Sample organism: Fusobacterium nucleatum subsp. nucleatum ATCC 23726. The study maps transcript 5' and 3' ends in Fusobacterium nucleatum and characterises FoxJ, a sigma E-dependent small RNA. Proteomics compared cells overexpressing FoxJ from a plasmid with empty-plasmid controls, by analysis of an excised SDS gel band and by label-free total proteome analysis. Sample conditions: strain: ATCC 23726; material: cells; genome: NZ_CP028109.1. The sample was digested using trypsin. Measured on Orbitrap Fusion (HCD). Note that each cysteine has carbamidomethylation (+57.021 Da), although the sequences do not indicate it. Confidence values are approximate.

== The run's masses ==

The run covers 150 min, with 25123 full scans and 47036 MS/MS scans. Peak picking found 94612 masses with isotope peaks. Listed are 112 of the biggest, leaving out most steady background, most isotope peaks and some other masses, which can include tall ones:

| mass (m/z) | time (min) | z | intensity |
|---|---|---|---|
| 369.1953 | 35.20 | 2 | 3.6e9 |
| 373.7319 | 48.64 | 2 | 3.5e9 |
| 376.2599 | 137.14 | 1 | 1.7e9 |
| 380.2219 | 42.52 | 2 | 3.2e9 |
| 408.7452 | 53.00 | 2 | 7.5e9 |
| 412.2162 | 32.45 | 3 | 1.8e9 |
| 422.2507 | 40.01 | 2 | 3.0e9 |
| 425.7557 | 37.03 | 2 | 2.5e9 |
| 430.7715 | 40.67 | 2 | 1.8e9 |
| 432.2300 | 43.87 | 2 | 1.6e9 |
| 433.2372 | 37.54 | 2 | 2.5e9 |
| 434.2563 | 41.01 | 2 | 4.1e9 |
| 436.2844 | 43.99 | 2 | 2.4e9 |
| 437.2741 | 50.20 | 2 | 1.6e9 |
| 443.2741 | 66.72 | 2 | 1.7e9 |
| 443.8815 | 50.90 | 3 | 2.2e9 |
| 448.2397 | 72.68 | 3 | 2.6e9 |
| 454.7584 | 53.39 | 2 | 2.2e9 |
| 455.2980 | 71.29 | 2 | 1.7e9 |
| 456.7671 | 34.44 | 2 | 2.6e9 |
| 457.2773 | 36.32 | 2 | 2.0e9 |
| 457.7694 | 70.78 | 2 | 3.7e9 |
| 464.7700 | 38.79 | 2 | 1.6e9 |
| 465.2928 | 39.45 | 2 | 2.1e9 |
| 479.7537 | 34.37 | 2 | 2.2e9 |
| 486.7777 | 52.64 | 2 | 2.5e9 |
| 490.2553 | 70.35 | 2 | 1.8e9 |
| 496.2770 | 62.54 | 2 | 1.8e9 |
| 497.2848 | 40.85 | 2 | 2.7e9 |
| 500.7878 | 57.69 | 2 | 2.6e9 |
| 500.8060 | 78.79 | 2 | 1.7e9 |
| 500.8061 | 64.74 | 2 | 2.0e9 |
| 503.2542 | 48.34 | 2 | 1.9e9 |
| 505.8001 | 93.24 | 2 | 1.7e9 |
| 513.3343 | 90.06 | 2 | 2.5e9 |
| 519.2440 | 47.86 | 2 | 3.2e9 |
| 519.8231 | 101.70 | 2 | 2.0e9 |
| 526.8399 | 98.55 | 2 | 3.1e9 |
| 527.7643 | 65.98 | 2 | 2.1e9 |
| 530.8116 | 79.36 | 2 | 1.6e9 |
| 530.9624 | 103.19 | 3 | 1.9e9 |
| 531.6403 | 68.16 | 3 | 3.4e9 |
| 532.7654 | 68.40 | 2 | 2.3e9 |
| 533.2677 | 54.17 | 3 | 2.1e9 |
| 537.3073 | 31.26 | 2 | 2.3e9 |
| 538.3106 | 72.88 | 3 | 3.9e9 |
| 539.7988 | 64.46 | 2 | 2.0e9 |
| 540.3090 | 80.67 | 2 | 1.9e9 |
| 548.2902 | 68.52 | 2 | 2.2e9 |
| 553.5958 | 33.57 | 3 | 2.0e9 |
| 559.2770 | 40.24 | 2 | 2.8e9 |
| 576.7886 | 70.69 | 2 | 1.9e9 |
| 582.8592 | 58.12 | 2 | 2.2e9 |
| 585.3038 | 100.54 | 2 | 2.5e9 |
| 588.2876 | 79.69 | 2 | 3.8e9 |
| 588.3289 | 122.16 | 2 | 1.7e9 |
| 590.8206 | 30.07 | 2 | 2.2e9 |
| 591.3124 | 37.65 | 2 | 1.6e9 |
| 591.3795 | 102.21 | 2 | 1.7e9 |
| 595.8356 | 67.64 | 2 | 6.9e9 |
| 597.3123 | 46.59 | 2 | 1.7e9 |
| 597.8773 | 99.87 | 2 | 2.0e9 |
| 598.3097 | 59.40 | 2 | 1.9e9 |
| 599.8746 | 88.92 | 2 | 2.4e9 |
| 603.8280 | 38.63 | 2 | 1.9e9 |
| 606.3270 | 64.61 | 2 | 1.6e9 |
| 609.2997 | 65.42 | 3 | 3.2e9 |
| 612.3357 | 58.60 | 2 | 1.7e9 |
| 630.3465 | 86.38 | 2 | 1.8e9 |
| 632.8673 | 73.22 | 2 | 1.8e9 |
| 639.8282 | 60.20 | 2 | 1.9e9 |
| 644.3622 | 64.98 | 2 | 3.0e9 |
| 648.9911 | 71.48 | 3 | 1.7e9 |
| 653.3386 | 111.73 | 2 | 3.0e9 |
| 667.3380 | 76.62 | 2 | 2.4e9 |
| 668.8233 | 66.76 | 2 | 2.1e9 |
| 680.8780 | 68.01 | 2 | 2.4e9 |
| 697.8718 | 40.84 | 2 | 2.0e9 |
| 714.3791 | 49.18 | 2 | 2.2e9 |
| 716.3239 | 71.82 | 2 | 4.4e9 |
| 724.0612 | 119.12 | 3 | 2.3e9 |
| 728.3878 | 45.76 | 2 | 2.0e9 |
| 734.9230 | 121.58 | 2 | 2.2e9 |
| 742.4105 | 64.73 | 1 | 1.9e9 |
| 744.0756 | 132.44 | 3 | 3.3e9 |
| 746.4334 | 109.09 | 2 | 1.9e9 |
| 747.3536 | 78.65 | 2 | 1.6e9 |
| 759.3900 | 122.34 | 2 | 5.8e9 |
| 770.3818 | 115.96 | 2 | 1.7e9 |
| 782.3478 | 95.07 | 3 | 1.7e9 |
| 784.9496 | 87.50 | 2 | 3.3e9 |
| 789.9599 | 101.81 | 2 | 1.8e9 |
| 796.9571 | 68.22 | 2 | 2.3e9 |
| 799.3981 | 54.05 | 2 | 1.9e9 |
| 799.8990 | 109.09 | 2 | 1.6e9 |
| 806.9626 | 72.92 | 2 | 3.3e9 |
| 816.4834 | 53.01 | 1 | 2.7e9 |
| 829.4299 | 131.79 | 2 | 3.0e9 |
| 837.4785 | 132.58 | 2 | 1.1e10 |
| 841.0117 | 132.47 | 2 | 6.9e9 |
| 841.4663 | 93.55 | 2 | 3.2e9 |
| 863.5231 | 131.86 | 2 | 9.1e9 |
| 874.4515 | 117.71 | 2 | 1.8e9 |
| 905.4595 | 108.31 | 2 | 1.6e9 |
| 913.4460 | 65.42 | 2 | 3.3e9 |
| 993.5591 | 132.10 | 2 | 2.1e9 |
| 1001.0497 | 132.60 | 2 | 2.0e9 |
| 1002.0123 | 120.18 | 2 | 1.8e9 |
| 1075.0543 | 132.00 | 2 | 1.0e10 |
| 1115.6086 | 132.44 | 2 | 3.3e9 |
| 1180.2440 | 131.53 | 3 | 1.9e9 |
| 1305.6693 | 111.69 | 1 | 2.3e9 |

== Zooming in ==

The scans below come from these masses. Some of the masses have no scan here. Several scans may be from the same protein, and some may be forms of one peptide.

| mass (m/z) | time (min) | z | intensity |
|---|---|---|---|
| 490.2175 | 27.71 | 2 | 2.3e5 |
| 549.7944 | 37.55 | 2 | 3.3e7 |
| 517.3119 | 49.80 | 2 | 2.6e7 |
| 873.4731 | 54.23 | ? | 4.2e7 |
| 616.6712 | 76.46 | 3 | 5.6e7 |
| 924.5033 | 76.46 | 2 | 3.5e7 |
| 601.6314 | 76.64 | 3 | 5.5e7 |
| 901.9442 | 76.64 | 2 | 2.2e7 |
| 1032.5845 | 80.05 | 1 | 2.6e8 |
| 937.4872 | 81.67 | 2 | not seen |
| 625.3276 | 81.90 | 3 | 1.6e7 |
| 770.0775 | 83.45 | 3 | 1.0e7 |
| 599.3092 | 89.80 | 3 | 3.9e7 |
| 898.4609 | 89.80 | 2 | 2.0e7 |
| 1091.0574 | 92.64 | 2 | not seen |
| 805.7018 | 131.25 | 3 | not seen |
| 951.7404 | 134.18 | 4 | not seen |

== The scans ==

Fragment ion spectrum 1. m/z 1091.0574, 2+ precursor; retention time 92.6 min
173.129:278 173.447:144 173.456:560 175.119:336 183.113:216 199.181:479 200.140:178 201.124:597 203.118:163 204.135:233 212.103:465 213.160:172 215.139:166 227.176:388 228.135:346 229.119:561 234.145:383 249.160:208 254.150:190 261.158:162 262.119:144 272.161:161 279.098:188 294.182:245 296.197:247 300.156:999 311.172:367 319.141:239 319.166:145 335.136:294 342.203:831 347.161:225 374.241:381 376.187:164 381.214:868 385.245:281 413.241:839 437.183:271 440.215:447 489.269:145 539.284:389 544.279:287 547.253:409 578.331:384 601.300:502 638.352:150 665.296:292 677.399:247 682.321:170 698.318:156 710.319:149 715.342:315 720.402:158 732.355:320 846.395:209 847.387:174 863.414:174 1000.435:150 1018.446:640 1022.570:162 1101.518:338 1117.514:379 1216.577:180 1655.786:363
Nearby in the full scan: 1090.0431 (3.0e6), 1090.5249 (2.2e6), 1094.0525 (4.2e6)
Match: LIDALPNVEVVGN[Deamidated]NNEDGIGK
Estimated confidence: leaning
Competing matches: LIDALPNVEVVGNN[Deamidated]NEDGIGK [doubtful]
The site of the modification is ambiguous.
Source protein: Cof-like hydrolase (HMPREF0397_0693, D5RBV8)
Identified fragments for the first candidate: 199.181: a2+, 204.135: y2+, 227.176: b2+, 228.135: int. GIG, 300.156: int. IDA, 311.172: int. PNV, 342.203: b3+, 374.241: y4+, 385.245: a4+, 413.241: b4+, 440.215: int. PNVE, 489.269: y5+, 539.284: int. PNVEV, 638.352: int. PNVEVV, 732.355: y7+, 846.395: y8+, 1000.435: y10-H2O+, 1018.446: y10+, 1117.514: y11+, 1216.577: y12+, 1655.786: y16+

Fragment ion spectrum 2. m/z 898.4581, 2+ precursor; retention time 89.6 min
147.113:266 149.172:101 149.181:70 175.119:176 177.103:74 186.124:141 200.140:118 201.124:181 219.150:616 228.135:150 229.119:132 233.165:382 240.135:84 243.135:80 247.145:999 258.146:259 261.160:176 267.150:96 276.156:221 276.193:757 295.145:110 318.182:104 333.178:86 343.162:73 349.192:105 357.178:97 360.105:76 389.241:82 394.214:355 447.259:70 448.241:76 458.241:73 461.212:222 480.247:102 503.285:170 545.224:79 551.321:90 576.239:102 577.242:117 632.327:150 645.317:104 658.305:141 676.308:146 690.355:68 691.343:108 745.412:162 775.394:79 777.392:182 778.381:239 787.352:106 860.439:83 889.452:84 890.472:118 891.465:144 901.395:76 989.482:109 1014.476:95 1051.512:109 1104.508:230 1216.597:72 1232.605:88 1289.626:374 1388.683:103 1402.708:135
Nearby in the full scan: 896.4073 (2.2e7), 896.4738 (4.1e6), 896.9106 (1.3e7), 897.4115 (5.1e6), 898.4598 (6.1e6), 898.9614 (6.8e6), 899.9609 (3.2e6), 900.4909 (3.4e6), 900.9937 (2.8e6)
Match: VFFLGKDEDIENLEK
Estimated confidence: confident
Source protein: Cof-like hydrolase (HMPREF0397_0693, D5RBV8)
Identified fragments: 147.113: y1+, 186.124: int. GK, 200.140: int. NL-CO, 201.124: int. DI-CO, 219.150: a2+, 228.135: int. NL, 229.119: int. DI, 233.165: int. FL-CO, 243.135: int. IE, 247.145: b2+, 258.146: y2-H2O+, 261.160: int. FL, 267.150: int. FF-CO, 276.156: y2+, 295.145: int. FF, 318.182: int. FLG, 357.178: int. IEN, 360.105: int. DED, 389.241: y3+, 394.214: b3+, 503.285: y4+, 632.327: y5+, 645.317: y11++, 745.412: y6+, 775.394: y13++, 860.439: y7+, 889.452: parent-H2O++, 989.482: y8+, 1051.512: b9+, 1104.508: y9+, 1232.605: y10+, 1289.626: y11+, 1402.708: y12+

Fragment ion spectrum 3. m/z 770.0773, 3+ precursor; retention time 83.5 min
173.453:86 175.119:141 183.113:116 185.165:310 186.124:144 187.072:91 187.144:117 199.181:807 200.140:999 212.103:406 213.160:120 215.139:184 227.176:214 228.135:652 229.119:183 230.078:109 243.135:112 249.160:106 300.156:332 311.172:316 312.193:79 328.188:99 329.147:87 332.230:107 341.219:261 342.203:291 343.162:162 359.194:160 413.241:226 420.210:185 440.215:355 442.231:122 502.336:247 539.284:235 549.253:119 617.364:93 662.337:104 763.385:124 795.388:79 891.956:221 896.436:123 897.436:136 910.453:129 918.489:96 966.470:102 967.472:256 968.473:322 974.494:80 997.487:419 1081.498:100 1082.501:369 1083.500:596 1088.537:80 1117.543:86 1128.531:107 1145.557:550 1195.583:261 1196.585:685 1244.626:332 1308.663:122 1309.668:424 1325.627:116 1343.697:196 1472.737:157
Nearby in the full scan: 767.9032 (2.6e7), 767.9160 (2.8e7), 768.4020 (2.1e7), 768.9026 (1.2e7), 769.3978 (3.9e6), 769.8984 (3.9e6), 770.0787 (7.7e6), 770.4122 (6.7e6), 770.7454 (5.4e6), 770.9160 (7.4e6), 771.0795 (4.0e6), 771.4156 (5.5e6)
Match: LIDALPNVEVVGNNNEDGIGKK
Estimated confidence: confident
Source protein: Cof-like hydrolase (HMPREF0397_0693, D5RBV8)
Identified fragments: 199.181: a2+, 227.176: b2+, 228.135: int. GIG, 300.156: int. IDA, 311.172: int. PNV, 332.230: y3+, 342.203: b3+, 343.162: int. NVE, 413.241: b4+, 440.215: int. PNVE, 502.336: y5+, 539.284: int. PNVEV, 617.364: y6+, 891.956: y17++, 974.494: y9+, 1088.537: y10+, 1128.531: y11-NH3+, 1145.557: y11+, 1244.626: y12+, 1343.697: y13+, 1472.737: y14+
Apparently also in the isolation window: VLDNVSFTIETGDK (2+, m/z 769.39): 213.160: b2+, 328.188: b3+, 420.210: y4+, 442.231: b4+, 549.253: y5+, 662.337: y6+, 763.385: y7+, 910.453: y8+, 997.487: y9+, 1325.627: y12+

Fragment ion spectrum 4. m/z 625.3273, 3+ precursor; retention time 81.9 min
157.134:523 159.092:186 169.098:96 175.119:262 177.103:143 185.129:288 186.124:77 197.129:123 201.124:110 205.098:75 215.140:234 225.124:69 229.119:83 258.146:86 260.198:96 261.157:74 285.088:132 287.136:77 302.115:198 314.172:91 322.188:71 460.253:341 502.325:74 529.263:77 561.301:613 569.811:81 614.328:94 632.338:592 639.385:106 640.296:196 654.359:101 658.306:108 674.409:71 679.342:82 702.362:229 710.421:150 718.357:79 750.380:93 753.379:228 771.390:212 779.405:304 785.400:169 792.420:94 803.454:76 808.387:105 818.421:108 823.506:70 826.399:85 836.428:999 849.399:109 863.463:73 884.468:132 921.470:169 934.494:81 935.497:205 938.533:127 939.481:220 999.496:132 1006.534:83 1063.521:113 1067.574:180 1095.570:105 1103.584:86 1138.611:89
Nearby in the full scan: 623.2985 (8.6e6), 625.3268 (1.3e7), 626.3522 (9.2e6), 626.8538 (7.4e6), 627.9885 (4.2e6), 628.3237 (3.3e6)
Match: ELGDKDIPAVGFATGVER
Estimated confidence: confident
Source protein: Histidine--tRNA ligase (hisS, Q8RGJ5)
Identified fragments: 169.098: int. PA, 175.119: y1+, 177.103: int. GF-CO, 201.124: int. DI-CO, 205.098: int. GF, 215.140: a2+, 225.124: b2-H2O+, 229.119: int. DI, 258.146: int. TGV, 287.136: y2-NH3+, 460.253: y4+, 561.301: y5+, 614.328: y6-H2O+, 632.338: y6+, 640.296: b6-H2O+, 658.306: b6+, 753.379: b7-H2O+, 771.390: b7+, 779.405: y7+, 818.421: y8-H2O+, 836.428: y8+, 921.470: b9-H2O+, 935.497: y9+, 939.481: b9+, 1006.534: y10+, 1067.574: a11+, 1095.570: b11+, 1103.584: y11+

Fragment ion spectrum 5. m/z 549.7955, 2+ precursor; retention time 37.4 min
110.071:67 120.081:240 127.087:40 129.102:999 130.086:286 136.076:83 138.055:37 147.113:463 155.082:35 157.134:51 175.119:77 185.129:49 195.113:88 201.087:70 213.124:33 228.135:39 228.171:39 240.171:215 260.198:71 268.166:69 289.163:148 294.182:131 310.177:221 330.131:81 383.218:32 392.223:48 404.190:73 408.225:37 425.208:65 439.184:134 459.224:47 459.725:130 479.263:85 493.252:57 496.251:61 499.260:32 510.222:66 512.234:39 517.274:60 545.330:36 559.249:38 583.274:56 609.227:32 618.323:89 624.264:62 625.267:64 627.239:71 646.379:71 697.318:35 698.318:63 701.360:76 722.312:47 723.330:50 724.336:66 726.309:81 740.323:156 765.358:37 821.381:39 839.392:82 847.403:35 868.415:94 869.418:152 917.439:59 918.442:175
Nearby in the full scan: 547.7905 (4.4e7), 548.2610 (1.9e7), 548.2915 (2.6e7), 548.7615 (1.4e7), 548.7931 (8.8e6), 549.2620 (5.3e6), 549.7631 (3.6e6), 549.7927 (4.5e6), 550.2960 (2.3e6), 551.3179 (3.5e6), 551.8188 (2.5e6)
Match: ISDHTADVIK
Estimated confidence: confident
Source protein: Cof-like hydrolase (HMPREF0397_0693, D5RBV8)
Identified fragments: 110.071: immonium H, 129.102: y1-H2O+, 130.086: y1-NH3+, 147.113: y1+, 260.198: y2+, 383.218: y7-H2O++, 392.223: y7++, 493.252: y9++, 545.330: y5+, 646.379: y6+, 722.312: b7-H2O+, 740.323: b7+, 821.381: b8-H2O+, 839.392: b8+
Apparently also in the isolation window: IAM[Oxidation]M[Oxidation]TLDGGR (2+, m/z 548.76): 175.119: y1+, 185.129: b2+, 289.163: y3+, 404.190: y4+, 517.274: y5+, 618.323: y6+, 765.358: y7+

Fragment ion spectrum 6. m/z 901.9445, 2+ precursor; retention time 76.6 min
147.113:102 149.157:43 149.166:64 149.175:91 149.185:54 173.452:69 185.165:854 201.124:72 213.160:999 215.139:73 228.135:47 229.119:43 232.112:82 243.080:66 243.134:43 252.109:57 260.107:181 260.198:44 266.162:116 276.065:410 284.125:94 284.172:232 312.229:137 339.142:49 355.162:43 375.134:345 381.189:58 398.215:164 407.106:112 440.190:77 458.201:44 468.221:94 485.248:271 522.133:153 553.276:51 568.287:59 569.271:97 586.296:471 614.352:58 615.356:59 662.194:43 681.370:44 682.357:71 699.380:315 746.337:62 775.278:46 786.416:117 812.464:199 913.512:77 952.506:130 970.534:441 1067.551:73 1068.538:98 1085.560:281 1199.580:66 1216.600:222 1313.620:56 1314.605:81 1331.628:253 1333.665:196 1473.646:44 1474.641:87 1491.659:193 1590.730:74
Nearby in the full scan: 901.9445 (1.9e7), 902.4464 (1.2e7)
Match: LVVCDMDGTLLTSNHK
Estimated confidence: confident
Source protein: Cof-like hydrolase (HMPREF0397_0693, D5RBV8)
Identified fragments: 147.113: y1+, 185.165: a2+, 213.160: b2+, 215.139: int. TL, 232.112: int. VC-CO, 252.109: int. NH, 260.107: int. VC, 266.162: y2-H2O+, 276.065: int. CD, 284.172: y2+, 312.229: b3+, 339.142: int. SNH, 375.134: int. VCD, 381.189: y3-NH3+, 398.215: y3+, 407.106: int. CDM, 440.190: int. TSNH, 468.221: y4-NH3+, 485.248: y4+, 522.133: int. CDMD, 568.287: y5-H2O+, 569.271: b5-H2O+, 586.296: y5+, 681.370: y6-H2O+, 682.357: y6-NH3+, 699.380: y6+, 746.337: y13++, 812.464: y7+, 913.512: y8+, 970.534: y9+, 1067.551: y10-H2O+, 1068.538: y10-NH3+, 1085.560: y10+, 1199.580: b11-H2O+, 1216.600: y11+, 1313.620: y12-H2O+, 1314.605: y12-NH3+, 1331.628: y12+, 1473.646: y13-H2O+, 1474.641: y13-NH3+, 1491.659: y13+, 1590.730: y14+

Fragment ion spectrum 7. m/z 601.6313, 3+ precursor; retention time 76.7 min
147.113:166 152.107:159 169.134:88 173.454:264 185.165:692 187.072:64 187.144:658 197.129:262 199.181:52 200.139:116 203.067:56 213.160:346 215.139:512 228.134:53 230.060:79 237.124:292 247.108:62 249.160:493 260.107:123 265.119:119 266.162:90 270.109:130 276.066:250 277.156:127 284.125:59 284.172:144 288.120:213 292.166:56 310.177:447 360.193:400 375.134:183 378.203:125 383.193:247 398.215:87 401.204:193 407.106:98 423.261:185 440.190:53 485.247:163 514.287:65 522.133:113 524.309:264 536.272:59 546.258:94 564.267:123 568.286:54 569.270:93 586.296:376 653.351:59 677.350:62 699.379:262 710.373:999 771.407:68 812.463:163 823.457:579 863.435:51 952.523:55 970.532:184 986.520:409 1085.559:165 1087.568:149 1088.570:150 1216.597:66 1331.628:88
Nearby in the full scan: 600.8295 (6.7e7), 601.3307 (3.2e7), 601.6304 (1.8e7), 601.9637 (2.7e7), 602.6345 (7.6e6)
Same neutral mass as scan 6, at another charge and at about the same time. Shared peaks include that scan's y4+, y5+, y6+, y7+, y9+, y10+, y11+ and y12+.
Match: LVVCDMDGTLLTSNHK
Estimated confidence: confident
Source protein: Cof-like hydrolase (HMPREF0397_0693, D5RBV8)
Identified fragments: 147.113: y1+, 185.165: a2+, 213.160: b2+, 266.162: y2-H2O+, 284.172: y2+, 375.134: int. VCD, 398.215: y3+, 407.106: int. CDM, 440.190: int. TSNH, 485.247: y4+, 522.133: int. CDMD, 568.286: y5-H2O+, 569.270: b5-H2O+, 586.296: y5+, 699.379: y6+, 812.463: y7+, 952.523: y9-H2O+, 970.532: y9+, 1085.559: y10+, 1216.597: y11+, 1331.628: y12+
Apparently also in the isolation window: LTYIGETLYK (2+, m/z 600.83): 215.139: b2+, 310.177: y2+, 378.203: b3+, 423.261: y3+, 524.309: y4+, 653.351: y5+, 677.350: b6+, 710.373: y6+, 823.457: y7+, 986.520: y8+, 1087.568: y9+

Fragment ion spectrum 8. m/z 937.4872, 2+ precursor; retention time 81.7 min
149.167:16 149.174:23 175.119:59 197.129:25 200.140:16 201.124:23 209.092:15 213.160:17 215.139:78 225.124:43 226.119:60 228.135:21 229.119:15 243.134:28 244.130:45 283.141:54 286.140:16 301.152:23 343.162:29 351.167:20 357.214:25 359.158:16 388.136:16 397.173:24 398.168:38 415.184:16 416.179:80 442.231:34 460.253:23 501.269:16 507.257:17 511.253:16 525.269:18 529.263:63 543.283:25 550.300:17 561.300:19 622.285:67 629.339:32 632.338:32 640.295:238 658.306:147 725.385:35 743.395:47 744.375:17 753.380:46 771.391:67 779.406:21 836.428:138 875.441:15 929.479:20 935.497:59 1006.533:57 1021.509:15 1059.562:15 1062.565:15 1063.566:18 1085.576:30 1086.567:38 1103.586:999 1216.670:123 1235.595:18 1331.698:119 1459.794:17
Same neutral mass as scan 4, in a different charge state and at about the same time. The peaks in common include scan 4's y4+, y5+, y6+, y7+, y8+, y9+, y10+ and y11+.
Match: ELGDKDIPAVGFATGVER
Estimated confidence: confident
Source protein: Histidine--tRNA ligase (hisS, Q8RGJ5)
Identified fragments: 175.119: y1+, 201.124: int. DI-CO, 215.139: a2+, 225.124: b2-H2O+, 228.135: int. AVG, 229.119: int. DI, 243.134: b2+, 244.130: int. DK, 286.140: int. LGD, 301.152: int. GDK, 357.214: int. KDI, 359.158: int. DKD, 397.173: b4-H2O+, 415.184: b4+, 416.179: int. GDKD, 460.253: y4+, 525.269: b5-H2O+, 543.283: b5+, 561.300: y5+, 632.338: y6+, 640.295: b6-H2O+, 658.306: b6+, 743.395: a7+, 753.380: b7-H2O+, 771.391: b7+, 779.406: y7+, 836.428: y8+, 935.497: y9+, 1006.533: y10+, 1085.576: y11-H2O+, 1086.567: y11-NH3+, 1103.586: y11+, 1216.670: y12+, 1331.698: y13+, 1459.794: y14+

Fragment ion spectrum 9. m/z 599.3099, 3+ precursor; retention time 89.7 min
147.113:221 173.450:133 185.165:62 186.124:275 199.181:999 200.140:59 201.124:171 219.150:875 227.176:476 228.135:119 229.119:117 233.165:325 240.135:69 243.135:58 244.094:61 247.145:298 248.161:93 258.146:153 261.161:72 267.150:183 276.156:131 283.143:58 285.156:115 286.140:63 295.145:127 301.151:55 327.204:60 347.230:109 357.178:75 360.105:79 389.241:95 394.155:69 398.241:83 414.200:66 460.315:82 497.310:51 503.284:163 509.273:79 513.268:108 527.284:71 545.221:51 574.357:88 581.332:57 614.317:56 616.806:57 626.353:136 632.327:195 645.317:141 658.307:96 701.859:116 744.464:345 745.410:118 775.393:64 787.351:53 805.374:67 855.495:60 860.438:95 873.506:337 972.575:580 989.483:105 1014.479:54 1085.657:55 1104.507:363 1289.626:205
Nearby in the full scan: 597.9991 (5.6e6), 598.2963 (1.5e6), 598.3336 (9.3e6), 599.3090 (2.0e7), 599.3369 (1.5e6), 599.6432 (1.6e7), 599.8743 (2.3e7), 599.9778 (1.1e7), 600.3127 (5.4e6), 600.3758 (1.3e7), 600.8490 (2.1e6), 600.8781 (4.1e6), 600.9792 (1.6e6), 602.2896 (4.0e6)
The same neutral mass as scan 2, in a different charge state and at about the same time. Shared peaks include that scan's y5+, y6+, y7+, y8+, y9+, y11+, y11++ and y13++.
Match: VFFLGKDEDIENLEK
Estimated confidence: confident
Source protein: Cof-like hydrolase (HMPREF0397_0693, D5RBV8)
Identified fragments: 147.113: y1+, 219.150: a2+, 247.145: b2+, 258.146: y2-H2O+, 276.156: y2+, 301.151: int. GKD, 357.178: int. IEN, 360.105: int. DED, 389.241: y3+, 503.284: y4+, 614.317: y5-H2O+, 616.806: y10++, 632.327: y5+, 645.317: y11++, 701.859: y12++, 745.410: y6+, 775.393: y13++, 860.438: y7+, 989.483: y8+, 1104.507: y9+, 1289.626: y11+
Apparently also in the isolation window: IIVEGINIVTK (2+, m/z 599.87): 227.176: b2+, 248.161: y2+, 347.230: y3+, 460.315: y4+, 574.357: y5+, 744.464: y7+, 873.506: y8+, 972.575: y9+, 1085.657: y10+

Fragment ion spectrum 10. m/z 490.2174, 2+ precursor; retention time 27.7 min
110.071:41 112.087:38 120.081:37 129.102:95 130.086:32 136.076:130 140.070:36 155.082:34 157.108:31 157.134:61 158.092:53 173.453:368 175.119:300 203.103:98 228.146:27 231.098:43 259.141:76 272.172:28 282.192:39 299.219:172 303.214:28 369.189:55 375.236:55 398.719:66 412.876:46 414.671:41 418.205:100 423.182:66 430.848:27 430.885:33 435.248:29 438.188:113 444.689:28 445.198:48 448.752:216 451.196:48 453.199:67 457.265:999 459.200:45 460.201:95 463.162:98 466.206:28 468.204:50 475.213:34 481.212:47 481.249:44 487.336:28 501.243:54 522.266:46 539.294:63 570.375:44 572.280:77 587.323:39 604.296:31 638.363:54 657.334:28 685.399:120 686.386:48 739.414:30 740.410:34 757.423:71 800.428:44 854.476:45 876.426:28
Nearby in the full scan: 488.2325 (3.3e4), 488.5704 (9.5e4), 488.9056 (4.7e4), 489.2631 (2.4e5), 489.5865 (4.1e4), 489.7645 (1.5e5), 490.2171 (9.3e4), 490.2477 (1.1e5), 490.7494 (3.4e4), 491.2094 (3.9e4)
Match: unknown

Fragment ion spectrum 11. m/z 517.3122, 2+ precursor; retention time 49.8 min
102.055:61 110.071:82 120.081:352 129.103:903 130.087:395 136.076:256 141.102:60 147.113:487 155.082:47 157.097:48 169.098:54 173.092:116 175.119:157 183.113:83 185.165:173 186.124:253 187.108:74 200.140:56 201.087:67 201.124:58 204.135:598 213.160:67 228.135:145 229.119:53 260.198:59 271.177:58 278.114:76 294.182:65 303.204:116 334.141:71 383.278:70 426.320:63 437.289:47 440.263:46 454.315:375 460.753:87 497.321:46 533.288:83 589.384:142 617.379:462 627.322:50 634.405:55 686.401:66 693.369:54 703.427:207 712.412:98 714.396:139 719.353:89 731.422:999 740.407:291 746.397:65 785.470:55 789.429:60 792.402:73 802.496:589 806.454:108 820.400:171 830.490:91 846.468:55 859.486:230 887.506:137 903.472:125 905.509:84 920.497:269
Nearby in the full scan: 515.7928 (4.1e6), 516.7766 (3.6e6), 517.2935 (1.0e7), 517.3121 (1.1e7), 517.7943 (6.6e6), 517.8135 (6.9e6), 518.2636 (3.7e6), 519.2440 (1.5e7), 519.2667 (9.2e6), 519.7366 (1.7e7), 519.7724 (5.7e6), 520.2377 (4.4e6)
Match: RLLAYNVGK
Estimated confidence: confident
Source protein: Cof-like hydrolase (HMPREF0397_0693, D5RBV8)
Identified fragments: 129.103: y1-H2O+, 130.087: y1-NH3+, 136.076: immonium Y, 147.113: y1+, 186.124: y2-H2O+, 187.108: y2-NH3+, 204.135: y2+, 303.204: y3+, 383.278: b3+, 426.320: a4+, 437.289: b4-NH3+, 454.315: b4+, 589.384: a5+, 617.379: b5+, 703.427: a6+, 714.396: b6-NH3+, 731.422: b6+, 802.496: a7+, 830.490: b7+, 887.506: b8+

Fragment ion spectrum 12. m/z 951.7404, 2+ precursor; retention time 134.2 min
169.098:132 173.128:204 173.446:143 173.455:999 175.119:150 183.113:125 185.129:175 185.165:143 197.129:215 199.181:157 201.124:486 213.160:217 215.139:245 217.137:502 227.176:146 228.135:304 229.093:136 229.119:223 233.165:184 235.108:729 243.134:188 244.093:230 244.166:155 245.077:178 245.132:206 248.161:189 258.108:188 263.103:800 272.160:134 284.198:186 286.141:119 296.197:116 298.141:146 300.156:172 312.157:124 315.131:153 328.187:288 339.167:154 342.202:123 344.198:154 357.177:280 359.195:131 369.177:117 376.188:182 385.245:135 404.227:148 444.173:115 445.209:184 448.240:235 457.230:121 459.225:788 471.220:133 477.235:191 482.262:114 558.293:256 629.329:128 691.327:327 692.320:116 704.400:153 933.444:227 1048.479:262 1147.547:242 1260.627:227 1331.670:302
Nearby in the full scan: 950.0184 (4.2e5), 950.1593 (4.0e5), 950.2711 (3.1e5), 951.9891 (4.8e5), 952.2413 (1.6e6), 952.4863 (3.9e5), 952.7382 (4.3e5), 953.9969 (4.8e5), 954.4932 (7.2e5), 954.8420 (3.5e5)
Match: no confident match

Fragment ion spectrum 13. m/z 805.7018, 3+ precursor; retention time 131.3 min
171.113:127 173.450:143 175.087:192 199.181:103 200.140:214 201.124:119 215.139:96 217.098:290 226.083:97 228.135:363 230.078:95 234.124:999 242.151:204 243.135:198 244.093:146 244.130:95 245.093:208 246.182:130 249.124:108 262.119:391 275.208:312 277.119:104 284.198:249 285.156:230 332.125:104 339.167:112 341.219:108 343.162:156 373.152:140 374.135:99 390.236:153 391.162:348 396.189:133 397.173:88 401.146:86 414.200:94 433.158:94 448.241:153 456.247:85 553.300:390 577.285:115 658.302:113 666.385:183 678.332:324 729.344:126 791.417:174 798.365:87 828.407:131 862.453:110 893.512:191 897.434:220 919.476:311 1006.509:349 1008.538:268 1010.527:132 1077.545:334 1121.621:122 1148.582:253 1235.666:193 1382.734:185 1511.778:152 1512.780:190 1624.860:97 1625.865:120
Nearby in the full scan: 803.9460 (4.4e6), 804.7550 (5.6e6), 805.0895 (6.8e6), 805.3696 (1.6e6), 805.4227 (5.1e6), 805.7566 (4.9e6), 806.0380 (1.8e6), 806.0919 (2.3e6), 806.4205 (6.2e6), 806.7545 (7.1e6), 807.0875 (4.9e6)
Match: unidentified
Some peaks fit a peptide that may have been co-isolated: LSNDEVAVSIIQAASGAITESDVK (3+, m/z 806.42): 201.124: b2+, 246.182: y2+, 448.241: y4+, 577.285: y5+, 658.302: b6+, 678.332: y6+, 729.344: b7+, 791.417: y7+, 828.407: b8+, 862.453: y8+, 919.476: y9+, 1006.509: y10+, 1077.545: y11+, 1148.582: y12+

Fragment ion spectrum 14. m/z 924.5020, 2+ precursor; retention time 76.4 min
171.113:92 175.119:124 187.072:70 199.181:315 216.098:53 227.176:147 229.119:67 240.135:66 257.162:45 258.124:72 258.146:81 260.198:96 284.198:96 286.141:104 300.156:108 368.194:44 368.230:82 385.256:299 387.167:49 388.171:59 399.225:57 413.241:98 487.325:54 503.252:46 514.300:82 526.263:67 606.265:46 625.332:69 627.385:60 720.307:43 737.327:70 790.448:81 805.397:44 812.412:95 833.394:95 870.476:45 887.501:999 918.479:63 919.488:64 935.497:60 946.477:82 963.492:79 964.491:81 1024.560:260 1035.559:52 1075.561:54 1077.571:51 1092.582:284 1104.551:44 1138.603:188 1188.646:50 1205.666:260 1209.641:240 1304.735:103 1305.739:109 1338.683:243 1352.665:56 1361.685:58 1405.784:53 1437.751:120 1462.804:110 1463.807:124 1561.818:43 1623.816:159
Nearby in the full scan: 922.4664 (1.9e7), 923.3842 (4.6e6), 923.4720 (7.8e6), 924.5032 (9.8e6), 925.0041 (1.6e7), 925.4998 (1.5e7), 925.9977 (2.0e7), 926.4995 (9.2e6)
Match: LGSQGTVLGGGRYDNLLK
Estimated confidence: confident
Source protein: Histidine--tRNA ligase (hisS, Q8RGJ5)
Identified fragments: 171.113: b2+, 240.135: b3-H2O+, 258.146: b3+, 260.198: y2+, 368.194: b4-H2O+, 487.325: y4+, 526.263: b6-H2O+, 625.332: b7-H2O+, 870.476: b10+, 1035.559: y9+, 1075.561: y10-NH3+, 1092.582: y10+, 1188.646: y11-NH3+, 1205.666: y11+, 1304.735: y12+, 1305.739: y12+ isotope, 1361.685: b14+, 1405.784: y13+, 1462.804: y14+, 1463.807: y14+ isotope
Apparently also in the isolation window: LIGEVEANHPYLEPIR (2+, m/z 925.49): 175.119: y1+, 227.176: b2+, 284.198: b3+, 385.256: y3+, 413.241: b4+, 514.300: y4+, 627.385: y5+, 790.448: y6+, 887.501: y7+, 963.492: b9+, 1024.560: y8+, 1138.603: y9+, 1209.641: y10+, 1338.683: y11+, 1437.751: y12+, 1623.816: y14+

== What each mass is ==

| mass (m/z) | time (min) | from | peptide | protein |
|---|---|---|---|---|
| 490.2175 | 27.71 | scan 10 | unknown | - |
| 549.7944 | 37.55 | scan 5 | ISDHTADVIK | Cof-like hydrolase (D5RBV8) |
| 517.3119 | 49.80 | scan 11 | RLLAYNVGK | Cof-like hydrolase (D5RBV8) |
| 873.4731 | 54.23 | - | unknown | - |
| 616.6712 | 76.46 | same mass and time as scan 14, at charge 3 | LGSQGTVLGGGRYDNLLK | hisS |
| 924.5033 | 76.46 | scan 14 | LGSQGTVLGGGRYDNLLK | hisS |
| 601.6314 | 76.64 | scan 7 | LVVCDMDGTLLTSNHK | Cof-like hydrolase (D5RBV8) |
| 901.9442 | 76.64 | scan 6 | LVVCDMDGTLLTSNHK | Cof-like hydrolase (D5RBV8) |
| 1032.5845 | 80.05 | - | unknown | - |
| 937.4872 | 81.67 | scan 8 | ELGDKDIPAVGFATGVER | hisS |
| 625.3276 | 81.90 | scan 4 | ELGDKDIPAVGFATGVER | hisS |
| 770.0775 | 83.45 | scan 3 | LIDALPNVEVVGNNNEDGIGKK | Cof-like hydrolase (D5RBV8) |
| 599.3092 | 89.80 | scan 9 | VFFLGKDEDIENLEK | Cof-like hydrolase (D5RBV8) |
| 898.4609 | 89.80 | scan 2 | VFFLGKDEDIENLEK | Cof-like hydrolase (D5RBV8) |
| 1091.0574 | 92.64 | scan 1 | LIDALPNVEVVGN[Deamidated]NNEDGIGK (site uncertain) | Cof-like hydrolase (D5RBV8) |
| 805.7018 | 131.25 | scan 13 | unknown | - |
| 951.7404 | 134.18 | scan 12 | unknown | - |

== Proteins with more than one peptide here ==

- Scans 1, 2, 3, 5, 6, 7, 9 and 11: 6 peptides of Cof-like hydrolase (HMPREF0397_0693, D5RBV8). These scans cover residues 5-30, 91-99, 147-161 and 237-258 of its 267 residues.
- Scans 4, 8 and 14: 2 peptides of Histidine--tRNA ligase (hisS, Q8RGJ5). These scans cover residues 275-310 of its 413 residues.